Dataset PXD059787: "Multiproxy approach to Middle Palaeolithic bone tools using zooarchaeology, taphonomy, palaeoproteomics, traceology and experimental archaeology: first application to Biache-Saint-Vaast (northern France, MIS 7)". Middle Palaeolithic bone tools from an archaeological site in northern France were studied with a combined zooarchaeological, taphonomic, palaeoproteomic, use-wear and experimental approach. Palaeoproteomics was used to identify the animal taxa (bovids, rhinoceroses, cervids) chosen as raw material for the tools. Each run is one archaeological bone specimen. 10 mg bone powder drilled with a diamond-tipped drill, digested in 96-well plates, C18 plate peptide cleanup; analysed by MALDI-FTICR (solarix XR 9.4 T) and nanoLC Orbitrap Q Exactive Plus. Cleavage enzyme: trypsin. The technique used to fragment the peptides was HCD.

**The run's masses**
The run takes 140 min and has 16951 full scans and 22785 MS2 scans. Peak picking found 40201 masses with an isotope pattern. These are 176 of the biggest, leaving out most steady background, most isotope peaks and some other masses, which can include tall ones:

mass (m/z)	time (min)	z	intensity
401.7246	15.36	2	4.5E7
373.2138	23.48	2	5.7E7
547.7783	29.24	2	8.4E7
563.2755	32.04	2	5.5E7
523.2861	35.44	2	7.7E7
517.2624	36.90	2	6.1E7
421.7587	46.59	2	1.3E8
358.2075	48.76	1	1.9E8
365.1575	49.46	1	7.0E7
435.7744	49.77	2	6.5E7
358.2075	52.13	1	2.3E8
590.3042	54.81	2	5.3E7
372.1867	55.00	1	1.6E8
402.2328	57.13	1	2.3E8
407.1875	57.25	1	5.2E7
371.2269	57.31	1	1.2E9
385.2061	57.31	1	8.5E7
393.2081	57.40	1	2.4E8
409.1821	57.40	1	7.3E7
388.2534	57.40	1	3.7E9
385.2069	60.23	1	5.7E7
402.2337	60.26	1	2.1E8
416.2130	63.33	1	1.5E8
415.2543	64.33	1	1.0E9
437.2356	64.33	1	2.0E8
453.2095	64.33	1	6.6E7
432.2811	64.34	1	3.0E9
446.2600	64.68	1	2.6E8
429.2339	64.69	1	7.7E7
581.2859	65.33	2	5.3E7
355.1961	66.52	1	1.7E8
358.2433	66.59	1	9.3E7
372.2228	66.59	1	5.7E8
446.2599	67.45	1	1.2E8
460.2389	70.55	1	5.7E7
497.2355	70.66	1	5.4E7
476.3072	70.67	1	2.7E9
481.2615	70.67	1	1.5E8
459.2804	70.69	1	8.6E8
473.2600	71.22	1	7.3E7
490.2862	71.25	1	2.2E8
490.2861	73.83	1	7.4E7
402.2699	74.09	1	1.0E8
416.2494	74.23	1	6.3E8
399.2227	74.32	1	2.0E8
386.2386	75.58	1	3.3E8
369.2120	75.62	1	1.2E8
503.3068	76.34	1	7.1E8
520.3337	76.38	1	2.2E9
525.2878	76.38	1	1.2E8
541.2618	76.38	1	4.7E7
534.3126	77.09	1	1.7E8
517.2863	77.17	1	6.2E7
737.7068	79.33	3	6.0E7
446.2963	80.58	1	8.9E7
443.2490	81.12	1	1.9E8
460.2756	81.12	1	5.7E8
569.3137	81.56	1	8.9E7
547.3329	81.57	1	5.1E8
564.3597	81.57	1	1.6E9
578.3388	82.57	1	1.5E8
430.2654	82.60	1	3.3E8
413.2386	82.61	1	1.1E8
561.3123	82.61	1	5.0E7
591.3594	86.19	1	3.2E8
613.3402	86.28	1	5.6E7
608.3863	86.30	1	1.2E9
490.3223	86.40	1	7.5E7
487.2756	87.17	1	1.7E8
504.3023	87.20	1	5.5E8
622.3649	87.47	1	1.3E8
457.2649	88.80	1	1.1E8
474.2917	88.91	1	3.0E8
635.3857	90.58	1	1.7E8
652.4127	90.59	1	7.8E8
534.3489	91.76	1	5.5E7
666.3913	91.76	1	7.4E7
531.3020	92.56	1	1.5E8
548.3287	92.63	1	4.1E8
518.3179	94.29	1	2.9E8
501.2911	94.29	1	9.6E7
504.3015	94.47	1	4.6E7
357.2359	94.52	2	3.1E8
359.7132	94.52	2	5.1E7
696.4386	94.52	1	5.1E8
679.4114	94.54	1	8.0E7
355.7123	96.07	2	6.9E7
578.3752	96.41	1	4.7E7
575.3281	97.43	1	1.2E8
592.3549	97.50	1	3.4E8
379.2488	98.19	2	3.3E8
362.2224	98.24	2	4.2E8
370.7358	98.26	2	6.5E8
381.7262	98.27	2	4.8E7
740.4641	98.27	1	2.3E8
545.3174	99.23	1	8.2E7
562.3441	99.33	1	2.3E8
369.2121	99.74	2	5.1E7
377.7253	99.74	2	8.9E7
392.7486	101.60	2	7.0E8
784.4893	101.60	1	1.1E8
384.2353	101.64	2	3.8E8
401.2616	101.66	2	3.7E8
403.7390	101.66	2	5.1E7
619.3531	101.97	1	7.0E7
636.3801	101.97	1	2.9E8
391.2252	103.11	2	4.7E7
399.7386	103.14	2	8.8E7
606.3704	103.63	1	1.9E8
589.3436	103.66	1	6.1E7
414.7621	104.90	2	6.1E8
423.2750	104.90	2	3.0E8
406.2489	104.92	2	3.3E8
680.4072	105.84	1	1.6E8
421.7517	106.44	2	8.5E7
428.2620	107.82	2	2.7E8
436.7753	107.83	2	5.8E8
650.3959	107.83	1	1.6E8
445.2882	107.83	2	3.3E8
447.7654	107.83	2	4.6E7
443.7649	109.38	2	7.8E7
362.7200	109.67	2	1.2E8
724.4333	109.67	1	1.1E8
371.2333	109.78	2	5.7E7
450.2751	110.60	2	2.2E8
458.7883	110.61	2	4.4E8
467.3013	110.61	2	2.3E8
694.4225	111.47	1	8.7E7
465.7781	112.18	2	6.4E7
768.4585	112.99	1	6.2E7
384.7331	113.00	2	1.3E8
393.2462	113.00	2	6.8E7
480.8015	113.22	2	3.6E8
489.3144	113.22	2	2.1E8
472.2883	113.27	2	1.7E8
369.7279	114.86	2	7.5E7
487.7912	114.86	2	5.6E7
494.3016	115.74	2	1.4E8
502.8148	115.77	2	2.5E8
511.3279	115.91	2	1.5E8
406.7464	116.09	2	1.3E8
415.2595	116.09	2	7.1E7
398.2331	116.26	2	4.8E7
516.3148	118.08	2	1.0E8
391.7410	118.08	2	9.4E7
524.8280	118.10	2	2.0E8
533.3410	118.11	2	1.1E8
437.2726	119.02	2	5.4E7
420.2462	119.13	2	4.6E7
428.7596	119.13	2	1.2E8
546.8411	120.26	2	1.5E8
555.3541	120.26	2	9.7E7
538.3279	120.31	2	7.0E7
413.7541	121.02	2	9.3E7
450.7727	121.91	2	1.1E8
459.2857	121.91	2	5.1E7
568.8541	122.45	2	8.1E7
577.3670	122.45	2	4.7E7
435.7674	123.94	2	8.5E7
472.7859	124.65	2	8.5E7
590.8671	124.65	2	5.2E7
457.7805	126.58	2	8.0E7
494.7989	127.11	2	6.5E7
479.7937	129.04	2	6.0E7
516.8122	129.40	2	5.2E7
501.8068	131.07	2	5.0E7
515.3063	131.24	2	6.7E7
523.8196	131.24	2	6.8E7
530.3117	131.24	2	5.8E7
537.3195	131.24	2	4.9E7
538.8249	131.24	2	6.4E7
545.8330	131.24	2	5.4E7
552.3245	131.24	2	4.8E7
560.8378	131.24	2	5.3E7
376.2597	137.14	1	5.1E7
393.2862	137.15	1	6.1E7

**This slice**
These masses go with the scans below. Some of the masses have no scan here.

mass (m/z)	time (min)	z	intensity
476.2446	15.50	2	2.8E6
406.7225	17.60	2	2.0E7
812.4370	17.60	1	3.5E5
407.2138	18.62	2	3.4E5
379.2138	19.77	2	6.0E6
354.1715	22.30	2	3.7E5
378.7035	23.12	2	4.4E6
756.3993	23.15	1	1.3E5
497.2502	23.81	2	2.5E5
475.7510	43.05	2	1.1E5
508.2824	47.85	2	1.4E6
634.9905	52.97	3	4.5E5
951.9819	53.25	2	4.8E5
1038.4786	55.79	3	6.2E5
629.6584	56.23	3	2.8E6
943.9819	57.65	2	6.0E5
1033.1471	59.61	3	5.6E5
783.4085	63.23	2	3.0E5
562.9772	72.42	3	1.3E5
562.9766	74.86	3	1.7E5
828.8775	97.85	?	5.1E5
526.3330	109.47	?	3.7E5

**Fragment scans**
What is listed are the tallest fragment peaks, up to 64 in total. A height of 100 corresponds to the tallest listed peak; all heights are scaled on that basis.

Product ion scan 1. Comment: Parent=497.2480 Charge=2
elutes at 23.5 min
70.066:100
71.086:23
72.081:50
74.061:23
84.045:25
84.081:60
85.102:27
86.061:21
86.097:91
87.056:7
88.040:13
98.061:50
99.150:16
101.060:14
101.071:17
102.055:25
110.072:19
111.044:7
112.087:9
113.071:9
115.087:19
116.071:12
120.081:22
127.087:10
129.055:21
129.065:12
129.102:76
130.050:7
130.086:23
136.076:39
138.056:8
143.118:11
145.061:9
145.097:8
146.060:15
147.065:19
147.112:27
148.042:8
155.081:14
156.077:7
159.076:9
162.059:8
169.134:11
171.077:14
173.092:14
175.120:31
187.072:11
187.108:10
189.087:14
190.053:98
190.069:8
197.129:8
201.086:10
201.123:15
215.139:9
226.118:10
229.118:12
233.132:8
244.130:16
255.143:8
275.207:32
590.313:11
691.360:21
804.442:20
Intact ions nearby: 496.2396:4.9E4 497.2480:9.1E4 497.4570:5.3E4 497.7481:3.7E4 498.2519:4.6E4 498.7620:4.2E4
Sequence: [Acetyl]-M[Oxidation]LTAEDKK (prob. 98%)
Fragment assignments: 147.11 -> y1; 275.21 -> y2; 590.31 -> y5; 691.36 -> y6; 804.44 -> y7; 190.05 -> b1; 129.10 -> y1-H2O; 130.09 -> y1-NH3; 162.06 -> a1; 74.06 -> immonium T; 84.05 -> immonium E-H2O; 84.08 -> immonium K-NH3; 86.10 -> immonium L/I; 88.04 -> immonium D; 102.06 -> immonium E

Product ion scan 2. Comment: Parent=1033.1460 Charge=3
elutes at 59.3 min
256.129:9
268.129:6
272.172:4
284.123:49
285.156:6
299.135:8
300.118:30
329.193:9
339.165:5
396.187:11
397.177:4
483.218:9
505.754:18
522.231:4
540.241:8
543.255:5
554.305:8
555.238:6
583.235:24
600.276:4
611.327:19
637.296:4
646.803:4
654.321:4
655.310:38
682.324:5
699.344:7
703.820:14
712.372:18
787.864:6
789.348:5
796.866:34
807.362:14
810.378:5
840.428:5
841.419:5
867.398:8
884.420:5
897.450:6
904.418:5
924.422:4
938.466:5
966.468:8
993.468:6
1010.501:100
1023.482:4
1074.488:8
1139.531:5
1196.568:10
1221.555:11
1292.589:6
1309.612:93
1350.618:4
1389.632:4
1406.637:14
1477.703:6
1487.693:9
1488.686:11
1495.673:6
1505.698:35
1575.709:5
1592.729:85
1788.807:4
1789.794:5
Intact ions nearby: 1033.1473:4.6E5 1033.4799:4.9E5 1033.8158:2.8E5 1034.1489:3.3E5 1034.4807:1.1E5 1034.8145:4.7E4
Sequence: GPP[Oxidation]GASGPP[Oxidation]GPP[Oxidation]GFQGVPGEP[Oxidation]GEP[Oxidation]GQTGPQGPR (prob. 70%); other (prob. 30%)
Fragment assignments: 272.17 -> y2; 329.19 -> y3; 554.31 -> y5; 611.33 -> y6; 712.37 -> y7; 840.43 -> y8; 897.45 -> y9; 1010.50 -> y10; 505.75 -> y10²⁺; 1139.53 -> y11; 1196.57 -> y12; 1309.61 -> y13; 655.31 -> y13²⁺; 1495.67 -> y15; 1592.73 -> y16; 796.87 -> y16²⁺; 268.13 -> b3; 396.19 -> b5; 483.22 -> b6; 540.24 -> b7; 637.30 -> b8; 807.36 -> b10; 904.42 -> b11; 1074.49 -> b13; 1221.56 -> b14; 1406.64 -> b16; 1505.70 -> b17; 1788.81 -> b20; 993.47 -> y10-NH3; 1292.59 -> y13-NH3; 646.80 -> y13-NH3²⁺; 1575.71 -> y16-NH3; 787.86 -> y16-H2O²⁺; 522.23 -> b7-H2O; 789.35 -> b10-H2O; 1487.69 -> b17-H2O; 1488.69 -> b17-NH3; 1477.70 -> a17; 256.13 -> int. TGP; 284.12 -> int. PGE; 285.16 -> int. QGV; 299.14 -> int. P[Oxidation]GQ; 300.12 -> int. GEP[Oxidation]; 339.17 -> int. PP[Oxidation]GA; 543.26 -> int. PP[Oxidation]GFQ; 583.24 -> int. PGEP[Oxidation]GE; 600.28 -> int. PP[Oxidation]GFQG

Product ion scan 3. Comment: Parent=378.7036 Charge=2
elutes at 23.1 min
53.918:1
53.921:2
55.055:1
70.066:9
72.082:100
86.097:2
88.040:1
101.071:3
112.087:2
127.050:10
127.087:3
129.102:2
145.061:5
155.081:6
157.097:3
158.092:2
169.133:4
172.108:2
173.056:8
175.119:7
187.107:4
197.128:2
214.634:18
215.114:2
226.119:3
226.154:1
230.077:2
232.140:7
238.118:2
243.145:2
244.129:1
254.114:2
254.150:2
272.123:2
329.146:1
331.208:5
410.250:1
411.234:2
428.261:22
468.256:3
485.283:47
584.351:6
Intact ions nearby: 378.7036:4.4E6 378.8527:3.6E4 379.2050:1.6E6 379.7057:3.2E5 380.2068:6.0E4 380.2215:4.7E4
Sequence: GDVGPVGR (prob. 99%)
Fragment assignments: 175.12 -> y1; 232.14 -> y2; 331.21 -> y3; 428.26 -> y4; 214.63 -> y4²⁺; 485.28 -> y5; 243.15 -> y5²⁺; 584.35 -> y6; 173.06 -> b2; 272.12 -> b3; 329.15 -> b4; 158.09 -> y1-NH3; 215.11 -> y2-NH3; 410.25 -> y4-H2O; 411.23 -> y4-NH3; 468.26 -> y5-NH3; 254.11 -> b3-H2O; 145.06 -> a2; 244.13 -> a3; 127.09 -> int. GP-CO; 129.10 -> int. VG-CO; 155.08 -> int. GP; 157.10 -> int. VG; 169.13 -> int. PV-CO; 197.13 -> int. PV; 254.15 -> int. VGP; 70.07 -> immonium P; 72.08 -> immonium V; 88.04 -> immonium D; 112.09 -> immonium R-NH3

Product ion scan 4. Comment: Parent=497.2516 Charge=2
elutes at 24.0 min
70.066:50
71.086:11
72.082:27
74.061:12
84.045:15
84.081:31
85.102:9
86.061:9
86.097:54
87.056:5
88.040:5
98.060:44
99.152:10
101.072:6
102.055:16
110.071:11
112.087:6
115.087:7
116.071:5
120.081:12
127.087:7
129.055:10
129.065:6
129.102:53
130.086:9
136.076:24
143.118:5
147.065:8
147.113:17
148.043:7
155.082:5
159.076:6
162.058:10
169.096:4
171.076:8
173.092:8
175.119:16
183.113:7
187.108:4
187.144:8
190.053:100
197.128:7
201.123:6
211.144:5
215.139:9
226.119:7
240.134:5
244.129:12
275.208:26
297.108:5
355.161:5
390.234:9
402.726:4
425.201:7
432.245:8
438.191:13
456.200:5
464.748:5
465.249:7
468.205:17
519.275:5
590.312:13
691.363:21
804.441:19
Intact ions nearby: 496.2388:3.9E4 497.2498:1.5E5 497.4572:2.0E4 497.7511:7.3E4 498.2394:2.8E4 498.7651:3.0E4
The same precursor as scan 1. Shared peaks include that scan's b1, y1, y2, y5, y6 and y7.
Sequence: [Acetyl]-M[Oxidation]LTAEDKK (prob. 99%)
Fragment assignments: 147.11 -> y1; 275.21 -> y2; 390.23 -> y3; 519.28 -> y4; 590.31 -> y5; 691.36 -> y6; 804.44 -> y7; 402.73 -> y7²⁺; 190.05 -> b1; 129.10 -> y1-H2O; 130.09 -> y1-NH3; 162.06 -> a1; 465.25 -> parent-CH4SO²⁺; 74.06 -> immonium T; 84.05 -> immonium E-H2O; 84.08 -> immonium K-NH3; 86.10 -> immonium L/I; 88.04 -> immonium D; 102.06 -> immonium E

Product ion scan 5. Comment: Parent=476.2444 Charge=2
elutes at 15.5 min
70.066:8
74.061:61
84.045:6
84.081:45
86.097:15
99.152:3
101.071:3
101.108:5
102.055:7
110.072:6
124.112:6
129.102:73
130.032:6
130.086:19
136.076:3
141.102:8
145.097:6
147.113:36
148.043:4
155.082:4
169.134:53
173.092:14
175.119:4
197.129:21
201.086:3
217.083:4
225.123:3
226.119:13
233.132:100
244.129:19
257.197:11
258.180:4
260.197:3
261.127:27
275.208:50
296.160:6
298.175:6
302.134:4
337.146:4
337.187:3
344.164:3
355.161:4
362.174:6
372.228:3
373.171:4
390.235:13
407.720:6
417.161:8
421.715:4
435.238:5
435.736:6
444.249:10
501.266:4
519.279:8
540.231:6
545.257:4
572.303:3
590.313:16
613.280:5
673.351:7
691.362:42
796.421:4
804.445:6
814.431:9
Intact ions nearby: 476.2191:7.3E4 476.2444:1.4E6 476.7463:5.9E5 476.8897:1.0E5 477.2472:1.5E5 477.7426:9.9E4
Compared with scan 1, the neutral mass is about 42.01 Da lighter. The peaks in common include scan 1's y1, y2, y5, y6 and y7.
Sequence: M[Oxidation]LTAEDKK (prob. 99%)
Fragment assignments: 147.11 -> y1; 275.21 -> y2; 390.24 -> y3; 519.28 -> y4; 590.31 -> y5; 691.36 -> y6; 804.45 -> y7; 261.13 -> b2; 362.17 -> b3; 129.10 -> y1-H2O; 130.09 -> y1-NH3; 257.20 -> y2-H2O; 258.18 -> y2-NH3; 372.23 -> y3-H2O; 501.27 -> y4-H2O; 572.30 -> y5-H2O; 673.35 -> y6-H2O; 197.13 -> b2-CH4SO; 298.18 -> b3-CH4SO; 344.16 -> b3-H2O; 613.28 -> b6-CH4SO; 233.13 -> a2; 145.10 -> int. TA-CO; 155.08 -> int. TA-H2O; 173.09 -> int. TA; 201.09 -> int. AE; 244.13 -> int. DK; 302.13 -> int. TAE; 355.16 -> int. EDK-H2O; 373.17 -> int. EDK; 417.16 -> int. TAED; 74.06 -> immonium T; 84.05 -> immonium E-H2O; 84.08 -> immonium K-NH3; 86.10 -> immonium L/I; 101.11 -> immonium K; 102.06 -> immonium E

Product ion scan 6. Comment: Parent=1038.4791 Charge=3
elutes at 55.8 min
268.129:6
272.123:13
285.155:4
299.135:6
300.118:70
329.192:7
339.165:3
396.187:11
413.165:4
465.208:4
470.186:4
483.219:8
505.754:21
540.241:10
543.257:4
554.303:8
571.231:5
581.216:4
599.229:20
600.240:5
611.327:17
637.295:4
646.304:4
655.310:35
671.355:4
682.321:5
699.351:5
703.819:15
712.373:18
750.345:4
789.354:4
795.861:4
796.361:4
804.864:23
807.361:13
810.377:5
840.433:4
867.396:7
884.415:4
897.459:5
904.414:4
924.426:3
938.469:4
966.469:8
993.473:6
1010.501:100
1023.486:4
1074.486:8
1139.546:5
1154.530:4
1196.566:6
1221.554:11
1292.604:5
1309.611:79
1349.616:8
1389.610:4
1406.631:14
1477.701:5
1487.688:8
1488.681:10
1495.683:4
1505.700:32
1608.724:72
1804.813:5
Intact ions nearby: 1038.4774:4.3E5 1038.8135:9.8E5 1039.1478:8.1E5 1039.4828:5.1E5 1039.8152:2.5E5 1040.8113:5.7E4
Sequence: GPP[Oxidation]GASGPP[Oxidation]GPP[Oxidation]GFQGVP[Oxidation]GEP[Oxidation]GEP[Oxidation]GQTGPQGPR (prob. 70%); other (prob. 30%)
Fragment assignments: 329.19 -> y3; 554.30 -> y5; 611.33 -> y6; 712.37 -> y7; 840.43 -> y8; 897.46 -> y9; 1010.50 -> y10; 505.75 -> y10²⁺; 1139.55 -> y11; 1196.57 -> y12; 1309.61 -> y13; 655.31 -> y13²⁺; 1495.68 -> y15; 1608.72 -> y16; 804.86 -> y16²⁺; 268.13 -> b3; 396.19 -> b5; 483.22 -> b6; 540.24 -> b7; 637.30 -> b8; 750.35 -> b9; 807.36 -> b10; 904.41 -> b11; 1074.49 -> b13; 1221.55 -> b14; 1349.62 -> b15; 1406.63 -> b16; 1505.70 -> b17; 1804.81 -> b20; 993.47 -> y10-NH3; 646.30 -> y13-H2O²⁺; 795.86 -> y16-H2O²⁺; 465.21 -> b6-H2O; 789.35 -> b10-H2O; 1389.61 -> b16-NH3; 1487.69 -> b17-H2O; 1488.68 -> b17-NH3; 1477.70 -> a17; 285.16 -> int. QGV; 299.14 -> int. P[Oxidation]GQ; 300.12 -> int. P[Oxidation]GE; 339.17 -> int. PP[Oxidation]GA; 413.17 -> int. P[Oxidation]GEP[Oxidation]; 470.19 -> int. P[Oxidation]GEP[Oxidation]G; 543.26 -> int. PP[Oxidation]GFQ; 599.23 -> int. P[Oxidation]GEP[Oxidation]GE; 796.36 -> y16-H2O²⁺ isotope

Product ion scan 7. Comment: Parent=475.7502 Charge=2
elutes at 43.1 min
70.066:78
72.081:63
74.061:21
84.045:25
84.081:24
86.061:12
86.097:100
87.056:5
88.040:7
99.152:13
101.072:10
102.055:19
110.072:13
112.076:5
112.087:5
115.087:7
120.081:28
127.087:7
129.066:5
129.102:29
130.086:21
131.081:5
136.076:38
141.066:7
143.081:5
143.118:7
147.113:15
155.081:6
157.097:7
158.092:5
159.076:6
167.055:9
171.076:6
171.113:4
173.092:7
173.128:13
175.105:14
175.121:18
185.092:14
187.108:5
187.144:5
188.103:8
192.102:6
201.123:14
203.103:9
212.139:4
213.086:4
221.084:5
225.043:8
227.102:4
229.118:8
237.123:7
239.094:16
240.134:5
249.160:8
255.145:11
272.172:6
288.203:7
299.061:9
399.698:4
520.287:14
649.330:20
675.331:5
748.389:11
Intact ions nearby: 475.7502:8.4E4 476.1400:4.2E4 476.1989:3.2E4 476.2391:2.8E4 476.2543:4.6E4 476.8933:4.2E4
Sequence: TTVEFTPR (prob. 99%)
Fragment assignments: 175.12 -> y1; 272.17 -> y2; 520.29 -> y4; 649.33 -> y5; 203.10 -> b2; 158.09 -> y1-NH3; 255.15 -> y2-NH3; 185.09 -> b2-H2O; 74.06 -> a1; 175.11 -> a2; 70.07 -> immonium P; 72.08 -> immonium V; 84.05 -> immonium E-H2O; 102.06 -> immonium E; 112.09 -> immonium R-NH3; 120.08 -> immonium F

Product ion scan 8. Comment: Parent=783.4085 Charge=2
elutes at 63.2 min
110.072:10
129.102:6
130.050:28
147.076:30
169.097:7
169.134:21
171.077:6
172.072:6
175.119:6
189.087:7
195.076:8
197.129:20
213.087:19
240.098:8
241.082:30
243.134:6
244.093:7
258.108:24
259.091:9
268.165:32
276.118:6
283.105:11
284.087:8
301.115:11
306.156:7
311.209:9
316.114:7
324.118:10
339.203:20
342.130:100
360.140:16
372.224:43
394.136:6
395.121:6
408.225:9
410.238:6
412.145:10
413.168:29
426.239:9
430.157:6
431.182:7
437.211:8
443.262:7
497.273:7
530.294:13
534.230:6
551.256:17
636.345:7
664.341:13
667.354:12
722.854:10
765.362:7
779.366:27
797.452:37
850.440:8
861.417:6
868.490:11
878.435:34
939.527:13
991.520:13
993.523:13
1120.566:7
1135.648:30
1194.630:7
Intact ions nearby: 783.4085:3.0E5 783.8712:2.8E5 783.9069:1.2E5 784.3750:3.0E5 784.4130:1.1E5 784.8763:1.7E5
Sequence: [Acetyl]-SETAPVAAPAVSAPGAK (prob. 99%)
Fragment assignments: 372.22 -> y4; 443.26 -> y5; 530.29 -> y6; 797.45 -> y9; 868.49 -> y10; 939.53 -> y11; 1135.65 -> y13; 130.05 -> b1; 259.09 -> b2; 360.14 -> b3; 431.18 -> b4; 129.10 -> y1-H2O; 426.24 -> y5-NH3; 241.08 -> b2-H2O; 342.13 -> b3-H2O; 413.17 -> b4-H2O; 169.10 -> int. AP; 169.13 -> int. PV-CO; 197.13 -> int. PV; 268.17 -> int. APV; 339.20 -> int. APVA

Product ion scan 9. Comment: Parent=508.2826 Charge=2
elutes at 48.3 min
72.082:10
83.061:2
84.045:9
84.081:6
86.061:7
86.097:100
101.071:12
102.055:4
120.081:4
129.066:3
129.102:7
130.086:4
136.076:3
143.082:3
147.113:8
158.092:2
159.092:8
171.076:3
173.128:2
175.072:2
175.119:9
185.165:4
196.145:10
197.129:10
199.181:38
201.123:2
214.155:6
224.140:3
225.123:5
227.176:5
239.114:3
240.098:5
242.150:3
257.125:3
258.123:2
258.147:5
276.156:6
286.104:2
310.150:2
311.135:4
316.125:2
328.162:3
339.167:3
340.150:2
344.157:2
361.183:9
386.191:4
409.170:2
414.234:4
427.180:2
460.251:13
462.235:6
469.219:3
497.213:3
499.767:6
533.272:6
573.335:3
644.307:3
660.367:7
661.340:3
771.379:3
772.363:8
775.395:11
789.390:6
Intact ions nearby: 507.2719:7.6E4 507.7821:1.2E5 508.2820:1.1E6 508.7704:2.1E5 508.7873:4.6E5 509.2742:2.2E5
Sequence: LIQQAWEK (prob. 99%)
Fragment assignments: 147.11 -> y1; 276.16 -> y2; 462.24 -> y3; 533.27 -> y4; 789.39 -> y6; 227.18 -> b2; 129.10 -> y1-H2O; 130.09 -> y1-NH3; 258.15 -> y2-H2O; 644.31 -> y5-NH3; 771.38 -> y6-H2O; 772.36 -> y6-NH3; 386.19 -> y6-H2O²⁺; 199.18 -> a2; 499.77 -> parent-NH3²⁺; 214.16 -> int. IQ-CO; 242.15 -> int. IQ; 257.13 -> int. QQ; 258.12 -> int. AW; 328.16 -> int. QQA; 84.05 -> immonium E-H2O; 84.08 -> immonium K-NH3; 86.10 -> immonium L/I; 101.07 -> immonium Q; 102.06 -> immonium E; 159.09 -> immonium W

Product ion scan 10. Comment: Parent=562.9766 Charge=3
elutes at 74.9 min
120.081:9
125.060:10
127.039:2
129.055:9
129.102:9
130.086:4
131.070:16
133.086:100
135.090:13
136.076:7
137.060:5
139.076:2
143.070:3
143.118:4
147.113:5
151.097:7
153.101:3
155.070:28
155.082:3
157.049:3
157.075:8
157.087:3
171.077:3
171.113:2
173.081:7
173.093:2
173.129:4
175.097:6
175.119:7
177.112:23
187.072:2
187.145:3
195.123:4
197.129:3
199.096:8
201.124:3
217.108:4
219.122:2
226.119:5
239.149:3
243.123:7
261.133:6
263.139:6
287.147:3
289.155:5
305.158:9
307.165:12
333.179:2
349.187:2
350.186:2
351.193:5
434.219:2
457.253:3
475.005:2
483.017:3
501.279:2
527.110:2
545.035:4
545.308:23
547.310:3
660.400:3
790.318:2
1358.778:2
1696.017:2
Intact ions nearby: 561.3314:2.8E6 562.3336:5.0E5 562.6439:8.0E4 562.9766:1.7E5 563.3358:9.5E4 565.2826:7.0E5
Sequence: KM[Oxidation]PQVPTDLLLETGK isolated at M+1 (prob. 25%); KMP[Oxidation]QVPTDLLLETGK isolated at M+1 (prob. 15%); KMPQVP[Oxidation]TDLLLETGK isolated at M+1 (prob. 15%); other (prob. 45%)
Fragment assignments (best match): 147.11 -> y1; 434.22 -> y4; 547.31 -> y5; 660.40 -> y6; 349.19 -> b6²⁺; 129.10 -> y1-H2O; 130.09 -> y1-NH3

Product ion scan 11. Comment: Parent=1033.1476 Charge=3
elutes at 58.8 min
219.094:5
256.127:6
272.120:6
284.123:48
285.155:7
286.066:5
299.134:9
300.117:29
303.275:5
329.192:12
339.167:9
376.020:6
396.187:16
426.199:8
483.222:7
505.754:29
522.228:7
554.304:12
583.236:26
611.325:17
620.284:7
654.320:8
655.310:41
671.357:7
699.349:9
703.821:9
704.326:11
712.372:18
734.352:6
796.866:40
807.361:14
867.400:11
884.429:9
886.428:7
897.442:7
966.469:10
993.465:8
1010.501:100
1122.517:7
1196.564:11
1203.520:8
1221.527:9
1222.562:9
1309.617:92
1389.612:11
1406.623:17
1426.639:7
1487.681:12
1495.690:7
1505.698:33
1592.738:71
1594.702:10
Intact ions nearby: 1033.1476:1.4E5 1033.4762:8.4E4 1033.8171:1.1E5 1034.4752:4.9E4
Sequence: GP[Oxidation]PGASGPP[Oxidation]GPP[Oxidation]GFQGVPGEP[Oxidation]GEP[Oxidation]GQTGPQGPR (prob. 35%); other (prob. 65%)
Fragment assignments: 329.19 -> y3; 554.30 -> y5; 611.33 -> y6; 712.37 -> y7; 1010.50 -> y10; 505.75 -> y10²⁺; 1196.56 -> y12; 1309.62 -> y13; 655.31 -> y13²⁺; 1592.74 -> y16; 796.87 -> y16²⁺; 396.19 -> b5; 483.22 -> b6; 807.36 -> b10; 1406.62 -> b16; 1505.70 -> b17; 993.47 -> y10-NH3; 1122.52 -> y11-NH3; 1222.56 -> y25-NH3²⁺; 522.23 -> b7-H2O; 1389.61 -> b16-NH3; 1487.68 -> b17-H2O; 256.13 -> int. TGP; 284.12 -> int. PGE; 285.16 -> int. QGV; 299.13 -> int. P[Oxidation]GQ; 300.12 -> int. GEP[Oxidation]; 339.17 -> int. P[Oxidation]PGA; 426.20 -> int. P[Oxidation]PGAS; 583.24 -> int. PGEP[Oxidation]GE

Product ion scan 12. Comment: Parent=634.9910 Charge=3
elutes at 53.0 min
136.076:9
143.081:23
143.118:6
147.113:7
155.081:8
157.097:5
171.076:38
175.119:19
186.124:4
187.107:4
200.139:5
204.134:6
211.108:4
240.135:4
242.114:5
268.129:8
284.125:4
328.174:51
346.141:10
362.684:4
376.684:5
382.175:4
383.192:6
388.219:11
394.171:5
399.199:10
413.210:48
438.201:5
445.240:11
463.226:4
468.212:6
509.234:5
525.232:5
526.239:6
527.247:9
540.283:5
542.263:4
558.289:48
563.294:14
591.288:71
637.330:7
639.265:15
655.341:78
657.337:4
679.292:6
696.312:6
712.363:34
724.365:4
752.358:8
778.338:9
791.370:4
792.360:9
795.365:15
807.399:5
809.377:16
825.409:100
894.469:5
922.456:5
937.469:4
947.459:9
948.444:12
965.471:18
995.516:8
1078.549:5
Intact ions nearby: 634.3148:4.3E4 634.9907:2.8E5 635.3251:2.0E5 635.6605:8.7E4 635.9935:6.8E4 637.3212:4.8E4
Sequence: VGP[Oxidation]P[Oxidation]GPSGNIGLP[Oxidation]GPP[Oxidation]GP[Oxidation]AGK (prob. 45%); VGPP[Oxidation]GP[Oxidation]SGNIGLP[Oxidation]GPP[Oxidation]GP[Oxidation]AGK (prob. 25%); other (prob. 30%)
Fragment assignments (best match): 147.11 -> y1; 204.13 -> y2; 388.22 -> y4; 445.24 -> y5; 558.29 -> y6; 655.34 -> y7; 328.17 -> y7²⁺; 712.36 -> y8; 825.41 -> y9; 413.21 -> y9²⁺; 995.52 -> y11; 157.10 -> b2; 383.19 -> b4; 795.37 -> b9; 965.47 -> b11; 1078.55 -> b12; 186.12 -> y2-H2O; 187.11 -> y2-NH3; 778.34 -> b9-NH3; 947.46 -> b11-H2O; 948.44 -> b11-NH3; 937.47 -> a11; 143.08 -> int. GP[Oxidation]-CO; 155.08 -> int. GP; 171.08 -> int. GP[Oxidation]; 211.11 -> int. PP[Oxidation]; 242.11 -> int. GPS; 268.13 -> int. P[Oxidation]GP; 284.13 -> int. GP[Oxidation]P[Oxidation]; 438.20 -> int. P[Oxidation]GPP[Oxidation]G; 468.21 -> int. P[Oxidation]P[Oxidation]GPS; 509.23 -> int. PP[Oxidation]GP[Oxidation]AG; 525.23 -> int. P[Oxidation]P[Oxidation]GPSG

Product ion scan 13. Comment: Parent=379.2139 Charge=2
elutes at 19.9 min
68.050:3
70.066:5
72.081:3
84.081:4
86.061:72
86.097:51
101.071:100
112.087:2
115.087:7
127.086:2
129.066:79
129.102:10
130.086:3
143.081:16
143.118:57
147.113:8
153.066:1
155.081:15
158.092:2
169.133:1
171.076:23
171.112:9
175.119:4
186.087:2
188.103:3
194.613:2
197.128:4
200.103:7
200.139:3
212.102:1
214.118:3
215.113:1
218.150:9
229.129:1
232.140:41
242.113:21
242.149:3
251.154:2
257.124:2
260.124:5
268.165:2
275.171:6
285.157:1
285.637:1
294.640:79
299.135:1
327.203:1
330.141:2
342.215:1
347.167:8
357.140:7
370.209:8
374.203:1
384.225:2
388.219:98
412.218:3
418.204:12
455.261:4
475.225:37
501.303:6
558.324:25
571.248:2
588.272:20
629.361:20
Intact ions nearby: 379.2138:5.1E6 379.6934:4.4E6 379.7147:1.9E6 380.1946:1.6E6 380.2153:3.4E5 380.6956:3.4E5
Sequence: GAAGLP[Oxidation]GAK (prob. 90%)
Fragment assignments: 147.11 -> y1; 218.15 -> y2; 275.17 -> y3; 388.22 -> y4; 194.61 -> y4²⁺; 501.30 -> y5; 251.15 -> y5²⁺; 558.32 -> y6; 629.36 -> y7; 129.07 -> b2; 200.10 -> b3; 257.12 -> b4; 370.21 -> b5; 129.10 -> y1-H2O; 130.09 -> y1-NH3; 200.14 -> y2-H2O; 101.07 -> a2; 229.13 -> a4; 342.22 -> a5; 115.09 -> int. AA-CO; 143.08 -> int. AA; 143.12 -> int. GL-CO; 171.08 -> int. P[Oxidation]G; 171.11 -> int. GL; 242.11 -> int. P[Oxidation]GA; 242.15 -> int. AGL; 70.07 -> immonium P; 84.08 -> immonium K-NH3; 86.10 -> immonium L/I

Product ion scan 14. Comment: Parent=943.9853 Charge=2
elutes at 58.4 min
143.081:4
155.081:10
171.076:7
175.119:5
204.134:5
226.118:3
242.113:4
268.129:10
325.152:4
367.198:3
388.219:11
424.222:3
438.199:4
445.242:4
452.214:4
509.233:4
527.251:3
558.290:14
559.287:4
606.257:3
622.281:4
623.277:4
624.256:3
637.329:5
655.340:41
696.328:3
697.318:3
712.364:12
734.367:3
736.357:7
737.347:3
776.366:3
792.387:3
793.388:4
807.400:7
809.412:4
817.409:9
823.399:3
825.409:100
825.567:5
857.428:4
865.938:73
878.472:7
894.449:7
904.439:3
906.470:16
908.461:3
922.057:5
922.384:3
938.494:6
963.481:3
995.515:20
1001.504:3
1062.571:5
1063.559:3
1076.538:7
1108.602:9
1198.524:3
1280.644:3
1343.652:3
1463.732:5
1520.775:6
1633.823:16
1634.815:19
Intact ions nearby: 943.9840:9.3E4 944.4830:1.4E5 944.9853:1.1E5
Sequence: VGPP[Oxidation]GPSGNIGLP[Oxidation]GPP[Oxidation]GP[Oxidation]AGK (prob. 75%); other (prob. 25%)
Fragment assignments: 204.13 -> y2; 388.22 -> y4; 445.24 -> y5; 558.29 -> y6; 655.34 -> y7; 712.36 -> y8; 825.41 -> y9; 938.49 -> y10; 995.52 -> y11; 1108.60 -> y12; 1463.73 -> y16; 1520.78 -> y17; 1633.82 -> y18; 817.41 -> y18²⁺; 865.94 -> y19²⁺; 894.45 -> y20²⁺; 367.20 -> b4; 424.22 -> b5; 1062.57 -> b12; 857.43 -> y19-NH3²⁺; 143.08 -> int. P[Oxidation]G-CO; 155.08 -> int. GP; 171.08 -> int. P[Oxidation]G; 242.11 -> int. GPS; 268.13 -> int. GPP[Oxidation]; 325.15 -> int. GPP[Oxidation]G; 438.20 -> int. P[Oxidation]GPP[Oxidation]G; 452.21 -> int. PP[Oxidation]GPS; 509.23 -> int. PP[Oxidation]GPSG; 1634.82 -> y18 isotope

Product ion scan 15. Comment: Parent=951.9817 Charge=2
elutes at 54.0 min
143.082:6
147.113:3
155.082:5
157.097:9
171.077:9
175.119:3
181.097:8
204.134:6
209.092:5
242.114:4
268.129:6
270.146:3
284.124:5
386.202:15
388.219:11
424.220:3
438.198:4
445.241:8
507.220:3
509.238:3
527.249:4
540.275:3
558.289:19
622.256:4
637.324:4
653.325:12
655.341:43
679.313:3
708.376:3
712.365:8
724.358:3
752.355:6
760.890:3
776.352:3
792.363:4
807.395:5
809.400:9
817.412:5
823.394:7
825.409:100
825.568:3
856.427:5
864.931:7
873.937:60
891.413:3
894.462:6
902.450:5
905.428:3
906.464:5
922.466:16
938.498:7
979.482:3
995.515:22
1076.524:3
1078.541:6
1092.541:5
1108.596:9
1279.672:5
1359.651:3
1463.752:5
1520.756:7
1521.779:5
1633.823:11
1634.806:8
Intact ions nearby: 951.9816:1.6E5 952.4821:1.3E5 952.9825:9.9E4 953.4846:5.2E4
Sequence: VGP[Oxidation]P[Oxidation]GPSGNIGLP[Oxidation]GPP[Oxidation]GP[Oxidation]AGK (prob. 75%); other (prob. 25%)
Fragment assignments: 147.11 -> y1; 204.13 -> y2; 388.22 -> y4; 445.24 -> y5; 558.29 -> y6; 655.34 -> y7; 712.37 -> y8; 825.41 -> y9; 938.50 -> y10; 995.52 -> y11; 1108.60 -> y12; 1279.67 -> y14; 1463.75 -> y16; 1520.76 -> y17; 760.89 -> y17²⁺; 1633.82 -> y18; 817.41 -> y18²⁺; 873.94 -> y19²⁺; 902.45 -> y20²⁺; 157.10 -> b2; 270.15 -> b3; 864.93 -> y19-H2O²⁺; 891.41 -> b10-NH3; 143.08 -> int. GP[Oxidation]-CO; 155.08 -> int. GP; 171.08 -> int. GP[Oxidation]; 242.11 -> int. GPS; 268.13 -> int. P[Oxidation]GP; 284.12 -> int. GP[Oxidation]P[Oxidation]; 438.20 -> int. P[Oxidation]GPP[Oxidation]G; 509.24 -> int. PP[Oxidation]GP[Oxidation]AG

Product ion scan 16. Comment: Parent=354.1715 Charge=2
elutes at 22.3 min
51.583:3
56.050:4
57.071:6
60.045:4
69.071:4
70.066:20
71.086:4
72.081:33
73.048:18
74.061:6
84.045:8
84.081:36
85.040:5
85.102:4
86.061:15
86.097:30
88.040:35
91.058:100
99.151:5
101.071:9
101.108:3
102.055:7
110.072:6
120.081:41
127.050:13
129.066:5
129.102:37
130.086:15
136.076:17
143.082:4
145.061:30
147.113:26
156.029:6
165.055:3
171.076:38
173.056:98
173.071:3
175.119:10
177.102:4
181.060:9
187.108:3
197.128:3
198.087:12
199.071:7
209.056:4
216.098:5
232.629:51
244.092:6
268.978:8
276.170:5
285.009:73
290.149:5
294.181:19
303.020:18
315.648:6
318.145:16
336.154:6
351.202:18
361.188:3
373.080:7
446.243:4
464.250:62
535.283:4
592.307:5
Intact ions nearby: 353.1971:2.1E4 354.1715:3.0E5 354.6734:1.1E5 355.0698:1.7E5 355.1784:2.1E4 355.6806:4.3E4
Sequence: DGAP[Oxidation]GFK (prob. 90%)
Fragment assignments: 147.11 -> y1; 294.18 -> y2; 351.20 -> y3; 464.25 -> y4; 232.63 -> y4²⁺; 535.28 -> y5; 592.31 -> y6; 173.06 -> b2; 244.09 -> b3; 129.10 -> y1-H2O; 130.09 -> y1-NH3; 276.17 -> y2-H2O; 88.04 -> a1; 145.06 -> a2; 216.10 -> a3; 101.07 -> int. GA-CO; 129.07 -> int. GA; 143.08 -> int. P[Oxidation]G-CO; 171.08 -> int. P[Oxidation]G; 318.15 -> int. P[Oxidation]GF; 70.07 -> immonium P; 84.08 -> immonium K-NH3; 101.11 -> immonium K; 120.08 -> immonium F

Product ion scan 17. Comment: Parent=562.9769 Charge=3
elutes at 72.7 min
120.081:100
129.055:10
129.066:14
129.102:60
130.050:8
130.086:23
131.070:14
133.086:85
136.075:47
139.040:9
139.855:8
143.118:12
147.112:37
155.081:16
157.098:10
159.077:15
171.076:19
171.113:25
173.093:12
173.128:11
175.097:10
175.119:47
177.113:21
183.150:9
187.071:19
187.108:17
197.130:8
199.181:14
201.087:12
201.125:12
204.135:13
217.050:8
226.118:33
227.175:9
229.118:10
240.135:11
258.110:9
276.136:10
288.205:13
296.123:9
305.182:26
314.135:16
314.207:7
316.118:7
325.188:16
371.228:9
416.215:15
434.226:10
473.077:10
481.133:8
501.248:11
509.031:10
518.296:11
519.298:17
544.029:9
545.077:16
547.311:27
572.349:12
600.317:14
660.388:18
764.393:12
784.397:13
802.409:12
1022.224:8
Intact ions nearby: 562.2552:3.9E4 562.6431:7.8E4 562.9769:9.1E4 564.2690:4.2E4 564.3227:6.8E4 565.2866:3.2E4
Sequence: KM[Oxidation]PQVPTDLLLETGK isolated at M+1 (prob. 90%); KMP[Oxidation]QVPTDLLLETGK isolated at M+1 (prob. 10%)
Fragment assignments (best match): 147.11 -> y1; 204.14 -> y2; 305.18 -> y3; 434.23 -> y4; 547.31 -> y5; 660.39 -> y6; 276.14 -> b2; 501.25 -> b4; 600.32 -> b5; 129.10 -> y1-H2O; 130.09 -> y1-NH3; 187.11 -> y2-NH3; 416.22 -> y4-H2O

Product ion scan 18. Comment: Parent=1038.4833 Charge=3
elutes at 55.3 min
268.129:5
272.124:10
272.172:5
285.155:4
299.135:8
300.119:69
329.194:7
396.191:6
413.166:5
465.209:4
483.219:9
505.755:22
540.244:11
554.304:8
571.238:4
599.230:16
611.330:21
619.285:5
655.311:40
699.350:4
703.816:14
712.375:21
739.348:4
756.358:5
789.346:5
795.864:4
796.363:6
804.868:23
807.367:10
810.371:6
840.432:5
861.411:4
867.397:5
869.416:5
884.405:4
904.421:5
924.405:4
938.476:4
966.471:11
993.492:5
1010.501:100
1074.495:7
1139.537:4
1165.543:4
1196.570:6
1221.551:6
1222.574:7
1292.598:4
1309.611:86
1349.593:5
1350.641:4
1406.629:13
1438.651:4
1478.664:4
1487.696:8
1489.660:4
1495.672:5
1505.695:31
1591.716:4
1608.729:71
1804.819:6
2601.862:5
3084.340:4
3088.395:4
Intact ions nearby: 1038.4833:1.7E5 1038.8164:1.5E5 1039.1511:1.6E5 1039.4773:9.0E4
Sequence: GPP[Oxidation]GASGPP[Oxidation]GPP[Oxidation]GFQGVP[Oxidation]GEP[Oxidation]GEP[Oxidation]GQTGPQGPR (prob. 35%); other (prob. 65%)
Fragment assignments: 272.17 -> y2; 329.19 -> y3; 554.30 -> y5; 611.33 -> y6; 712.38 -> y7; 840.43 -> y8; 1010.50 -> y10; 505.76 -> y10²⁺; 1139.54 -> y11; 1196.57 -> y12; 1309.61 -> y13; 655.31 -> y13²⁺; 1438.65 -> y14; 1495.67 -> y15; 1608.73 -> y16; 804.87 -> y16²⁺; 268.13 -> b3; 396.19 -> b5; 483.22 -> b6; 540.24 -> b7; 807.37 -> b10; 904.42 -> b11; 1074.50 -> b13; 1221.55 -> b14; 1349.59 -> b15; 1406.63 -> b16; 1505.70 -> b17; 1804.82 -> b20; 993.49 -> y10-NH3; 1292.60 -> y13-NH3; 1478.66 -> y15-NH3; 739.35 -> y15-H2O²⁺; 1591.72 -> y16-NH3; 795.86 -> y16-H2O²⁺; 796.36 -> y16-NH3²⁺; 1350.64 -> y28-H2O²⁺; 465.21 -> b6-H2O; 619.29 -> b8-H2O; 789.35 -> b10-H2O; 1487.70 -> b17-H2O; 285.16 -> int. QGV; 299.14 -> int. P[Oxidation]GQ; 300.12 -> int. P[Oxidation]GE; 413.17 -> int. P[Oxidation]GEP[Oxidation]; 599.23 -> int. P[Oxidation]GEP[Oxidation]GE

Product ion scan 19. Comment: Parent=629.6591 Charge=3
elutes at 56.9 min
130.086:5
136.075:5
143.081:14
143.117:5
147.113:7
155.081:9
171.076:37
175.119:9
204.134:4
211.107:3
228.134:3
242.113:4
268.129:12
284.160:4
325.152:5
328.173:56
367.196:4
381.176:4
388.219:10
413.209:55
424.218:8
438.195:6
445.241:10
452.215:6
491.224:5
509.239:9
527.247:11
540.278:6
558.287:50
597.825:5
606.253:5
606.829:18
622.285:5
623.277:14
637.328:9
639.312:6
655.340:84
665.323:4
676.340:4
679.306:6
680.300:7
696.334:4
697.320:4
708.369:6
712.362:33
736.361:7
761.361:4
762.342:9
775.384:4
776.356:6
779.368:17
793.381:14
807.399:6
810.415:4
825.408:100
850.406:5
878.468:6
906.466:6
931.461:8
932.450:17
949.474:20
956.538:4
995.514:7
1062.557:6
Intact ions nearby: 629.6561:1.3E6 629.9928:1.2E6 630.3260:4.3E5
Sequence: VGPP[Oxidation]GPSGNIGLP[Oxidation]GPP[Oxidation]GP[Oxidation]AGK (prob. 65%); other (prob. 35%)
Fragment assignments: 147.11 -> y1; 204.13 -> y2; 388.22 -> y4; 445.24 -> y5; 558.29 -> y6; 655.34 -> y7; 328.17 -> y7²⁺; 712.36 -> y8; 825.41 -> y9; 413.21 -> y9²⁺; 995.51 -> y11; 367.20 -> b4; 424.22 -> b5; 665.32 -> b8; 779.37 -> b9; 949.47 -> b11; 1062.56 -> b12; 130.09 -> y1-NH3; 761.36 -> b9-H2O; 762.34 -> b9-NH3; 931.46 -> b11-H2O; 932.45 -> b11-NH3; 637.33 -> a8; 143.08 -> int. P[Oxidation]G-CO; 155.08 -> int. GP; 171.08 -> int. P[Oxidation]G; 211.11 -> int. PP[Oxidation]; 228.13 -> int. NI; 242.11 -> int. GPS; 268.13 -> int. GPP[Oxidation]; 284.16 -> int. GLP[Oxidation]; 325.15 -> int. GPP[Oxidation]G; 381.18 -> int. P[Oxidation]GPP[Oxidation]; 438.20 -> int. P[Oxidation]GPP[Oxidation]G; 452.22 -> int. PP[Oxidation]GPS

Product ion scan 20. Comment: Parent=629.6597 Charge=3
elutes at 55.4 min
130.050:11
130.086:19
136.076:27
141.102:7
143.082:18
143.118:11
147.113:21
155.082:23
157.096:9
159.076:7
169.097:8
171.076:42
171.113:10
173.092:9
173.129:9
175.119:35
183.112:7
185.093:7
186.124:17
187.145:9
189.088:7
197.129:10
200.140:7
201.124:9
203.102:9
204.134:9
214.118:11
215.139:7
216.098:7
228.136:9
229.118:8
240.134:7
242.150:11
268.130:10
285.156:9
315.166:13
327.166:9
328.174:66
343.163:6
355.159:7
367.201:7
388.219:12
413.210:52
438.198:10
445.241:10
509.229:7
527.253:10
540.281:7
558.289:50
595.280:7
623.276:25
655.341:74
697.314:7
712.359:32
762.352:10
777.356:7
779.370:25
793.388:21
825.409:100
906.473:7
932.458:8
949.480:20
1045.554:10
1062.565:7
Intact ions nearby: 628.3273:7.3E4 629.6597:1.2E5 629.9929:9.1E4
Sequence: VGPP[Oxidation]GPSGNIGLP[Oxidation]GPP[Oxidation]GP[Oxidation]AGK (prob. 65%); other (prob. 35%)
Fragment assignments: 147.11 -> y1; 204.13 -> y2; 388.22 -> y4; 445.24 -> y5; 558.29 -> y6; 655.34 -> y7; 328.17 -> y7²⁺; 712.36 -> y8; 825.41 -> y9; 413.21 -> y9²⁺; 157.10 -> b2; 367.20 -> b4; 779.37 -> b9; 949.48 -> b11; 1062.57 -> b12; 130.09 -> y1-NH3; 186.12 -> y2-H2O; 932.46 -> b11-NH3; 143.08 -> int. P[Oxidation]G-CO; 143.12 -> int. IG-CO; 155.08 -> int. GP; 171.08 -> int. P[Oxidation]G; 171.11 -> int. IG; 185.09 -> int. PS; 200.14 -> int. NI-CO; 228.14 -> int. NI; 268.13 -> int. GPP[Oxidation]; 285.16 -> int. GNI; 355.16 -> int. P[Oxidation]GPS; 438.20 -> int. P[Oxidation]GPP[Oxidation]G

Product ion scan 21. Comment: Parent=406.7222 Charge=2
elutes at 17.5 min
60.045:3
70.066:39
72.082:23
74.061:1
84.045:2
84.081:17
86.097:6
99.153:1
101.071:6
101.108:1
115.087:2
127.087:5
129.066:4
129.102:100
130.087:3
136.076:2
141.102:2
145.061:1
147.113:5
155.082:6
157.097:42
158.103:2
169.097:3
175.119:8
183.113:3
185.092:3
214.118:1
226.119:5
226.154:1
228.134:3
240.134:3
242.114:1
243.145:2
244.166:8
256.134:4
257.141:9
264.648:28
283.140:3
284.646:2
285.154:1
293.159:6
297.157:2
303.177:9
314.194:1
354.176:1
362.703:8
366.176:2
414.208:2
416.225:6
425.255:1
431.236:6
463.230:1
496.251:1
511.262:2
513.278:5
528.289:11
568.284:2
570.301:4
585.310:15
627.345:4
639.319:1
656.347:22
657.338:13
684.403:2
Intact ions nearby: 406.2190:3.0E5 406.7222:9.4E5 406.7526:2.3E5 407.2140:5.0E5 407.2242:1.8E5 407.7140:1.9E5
Sequence: GVAGPQGAR (prob. 99%)
Fragment assignments: 175.12 -> y1; 303.18 -> y3; 431.24 -> y4; 528.29 -> y5; 264.65 -> y5²⁺; 585.31 -> y6; 293.16 -> y6²⁺; 656.35 -> y7; 157.10 -> b2; 228.13 -> b3; 285.15 -> b4; 414.21 -> y4-NH3; 511.26 -> y5-NH3; 256.13 -> y5-NH3²⁺; 568.28 -> y6-NH3; 284.65 -> y6-NH3²⁺; 639.32 -> y7-NH3; 129.10 -> a2; 127.09 -> int. GP-CO; 129.07 -> int. AG; 155.08 -> int. GP; 226.12 -> int. PQ; 283.14 -> int. GPQ; 354.18 -> int. AGPQ; 70.07 -> immonium P; 72.08 -> immonium V; 84.05 -> immonium Q-NH3; 101.07 -> immonium Q; 158.10 -> b2 isotope

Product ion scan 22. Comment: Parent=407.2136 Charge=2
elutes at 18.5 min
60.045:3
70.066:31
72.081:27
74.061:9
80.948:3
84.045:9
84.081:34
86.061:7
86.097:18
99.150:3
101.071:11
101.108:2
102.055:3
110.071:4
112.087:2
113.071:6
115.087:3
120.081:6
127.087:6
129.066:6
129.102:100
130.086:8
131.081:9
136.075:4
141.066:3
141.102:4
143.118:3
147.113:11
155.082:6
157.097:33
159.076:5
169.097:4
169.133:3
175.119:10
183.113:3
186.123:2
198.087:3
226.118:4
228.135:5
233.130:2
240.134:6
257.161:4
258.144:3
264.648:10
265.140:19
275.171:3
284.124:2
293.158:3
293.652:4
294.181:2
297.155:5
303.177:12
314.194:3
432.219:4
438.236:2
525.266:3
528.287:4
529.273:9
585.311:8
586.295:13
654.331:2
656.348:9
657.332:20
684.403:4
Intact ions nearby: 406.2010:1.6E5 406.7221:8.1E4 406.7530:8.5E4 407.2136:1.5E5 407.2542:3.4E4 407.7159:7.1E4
Against scan 21, this peptide measures about 0.98 Da heavier. The peaks in common include that scan's b2, b3, y1 and y3. Moved by the same mass, divided by the ion's charge: that scan's y4 to 432.22, y5 to 529.27, y5²⁺ to 265.14, y6 to 586.30, y6²⁺ to 293.65.
Sequence: GVAGPQ[Deamidated]GAR (prob. 99%)
Fragment assignments: 175.12 -> y1; 303.18 -> y3; 432.22 -> y4; 529.27 -> y5; 265.14 -> y5²⁺; 586.30 -> y6; 293.65 -> y6²⁺; 657.33 -> y7; 157.10 -> b2; 228.14 -> b3; 129.10 -> a2; 101.07 -> int. AG-CO; 127.09 -> int. GP-CO; 129.07 -> int. AG; 155.08 -> int. GP; 226.12 -> int. AGP; 284.12 -> int. GPQ[Deamidated]; 70.07 -> immonium P; 72.08 -> immonium V; 112.09 -> immonium R-NH3

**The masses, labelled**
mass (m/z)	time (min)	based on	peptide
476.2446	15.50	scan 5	M[Oxidation]LTAEDKK
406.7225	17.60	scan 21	GVAGPQGAR
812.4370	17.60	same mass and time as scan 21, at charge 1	GVAGPQGAR
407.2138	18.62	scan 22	GVAGPQ[Deamidated]GAR
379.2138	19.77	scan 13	GAAGLP[Oxidation]GAK
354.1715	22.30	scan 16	DGAP[Oxidation]GFK
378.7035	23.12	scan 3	GDVGPVGR
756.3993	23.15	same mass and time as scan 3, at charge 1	GDVGPVGR
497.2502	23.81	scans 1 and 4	[Acetyl]-M[Oxidation]LTAEDKK
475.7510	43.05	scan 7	TTVEFTPR
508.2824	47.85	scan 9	LIQQAWEK
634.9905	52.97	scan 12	VGP[Oxidation]P[Oxidation]GPSGNIGLP[Oxidation]GPP[Oxidation]GP[Oxidation]AGK (only a guess)
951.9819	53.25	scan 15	VGP[Oxidation]P[Oxidation]GPSGNIGLP[Oxidation]GPP[Oxidation]GP[Oxidation]AGK (uncertain)
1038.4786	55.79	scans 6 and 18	GPP[Oxidation]GASGPP[Oxidation]GPP[Oxidation]GFQGVP[Oxidation]GEP[Oxidation]GEP[Oxidation]GQTGPQGPR (uncertain)
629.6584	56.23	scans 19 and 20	VGPP[Oxidation]GPSGNIGLP[Oxidation]GPP[Oxidation]GP[Oxidation]AGK (uncertain)
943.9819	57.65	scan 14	VGPP[Oxidation]GPSGNIGLP[Oxidation]GPP[Oxidation]GP[Oxidation]AGK (uncertain)
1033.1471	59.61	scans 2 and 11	GPP[Oxidation]GASGPP[Oxidation]GPP[Oxidation]GFQGVPGEP[Oxidation]GEP[Oxidation]GQTGPQGPR (uncertain)
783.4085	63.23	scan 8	[Acetyl]-SETAPVAAPAVSAPGAK
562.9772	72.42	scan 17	KM[Oxidation]PQVPTDLLLETGK isolated at M+1 (site uncertain)
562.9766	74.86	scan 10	KM[Oxidation]PQVPTDLLLETGK isolated at M+1 (only a guess)
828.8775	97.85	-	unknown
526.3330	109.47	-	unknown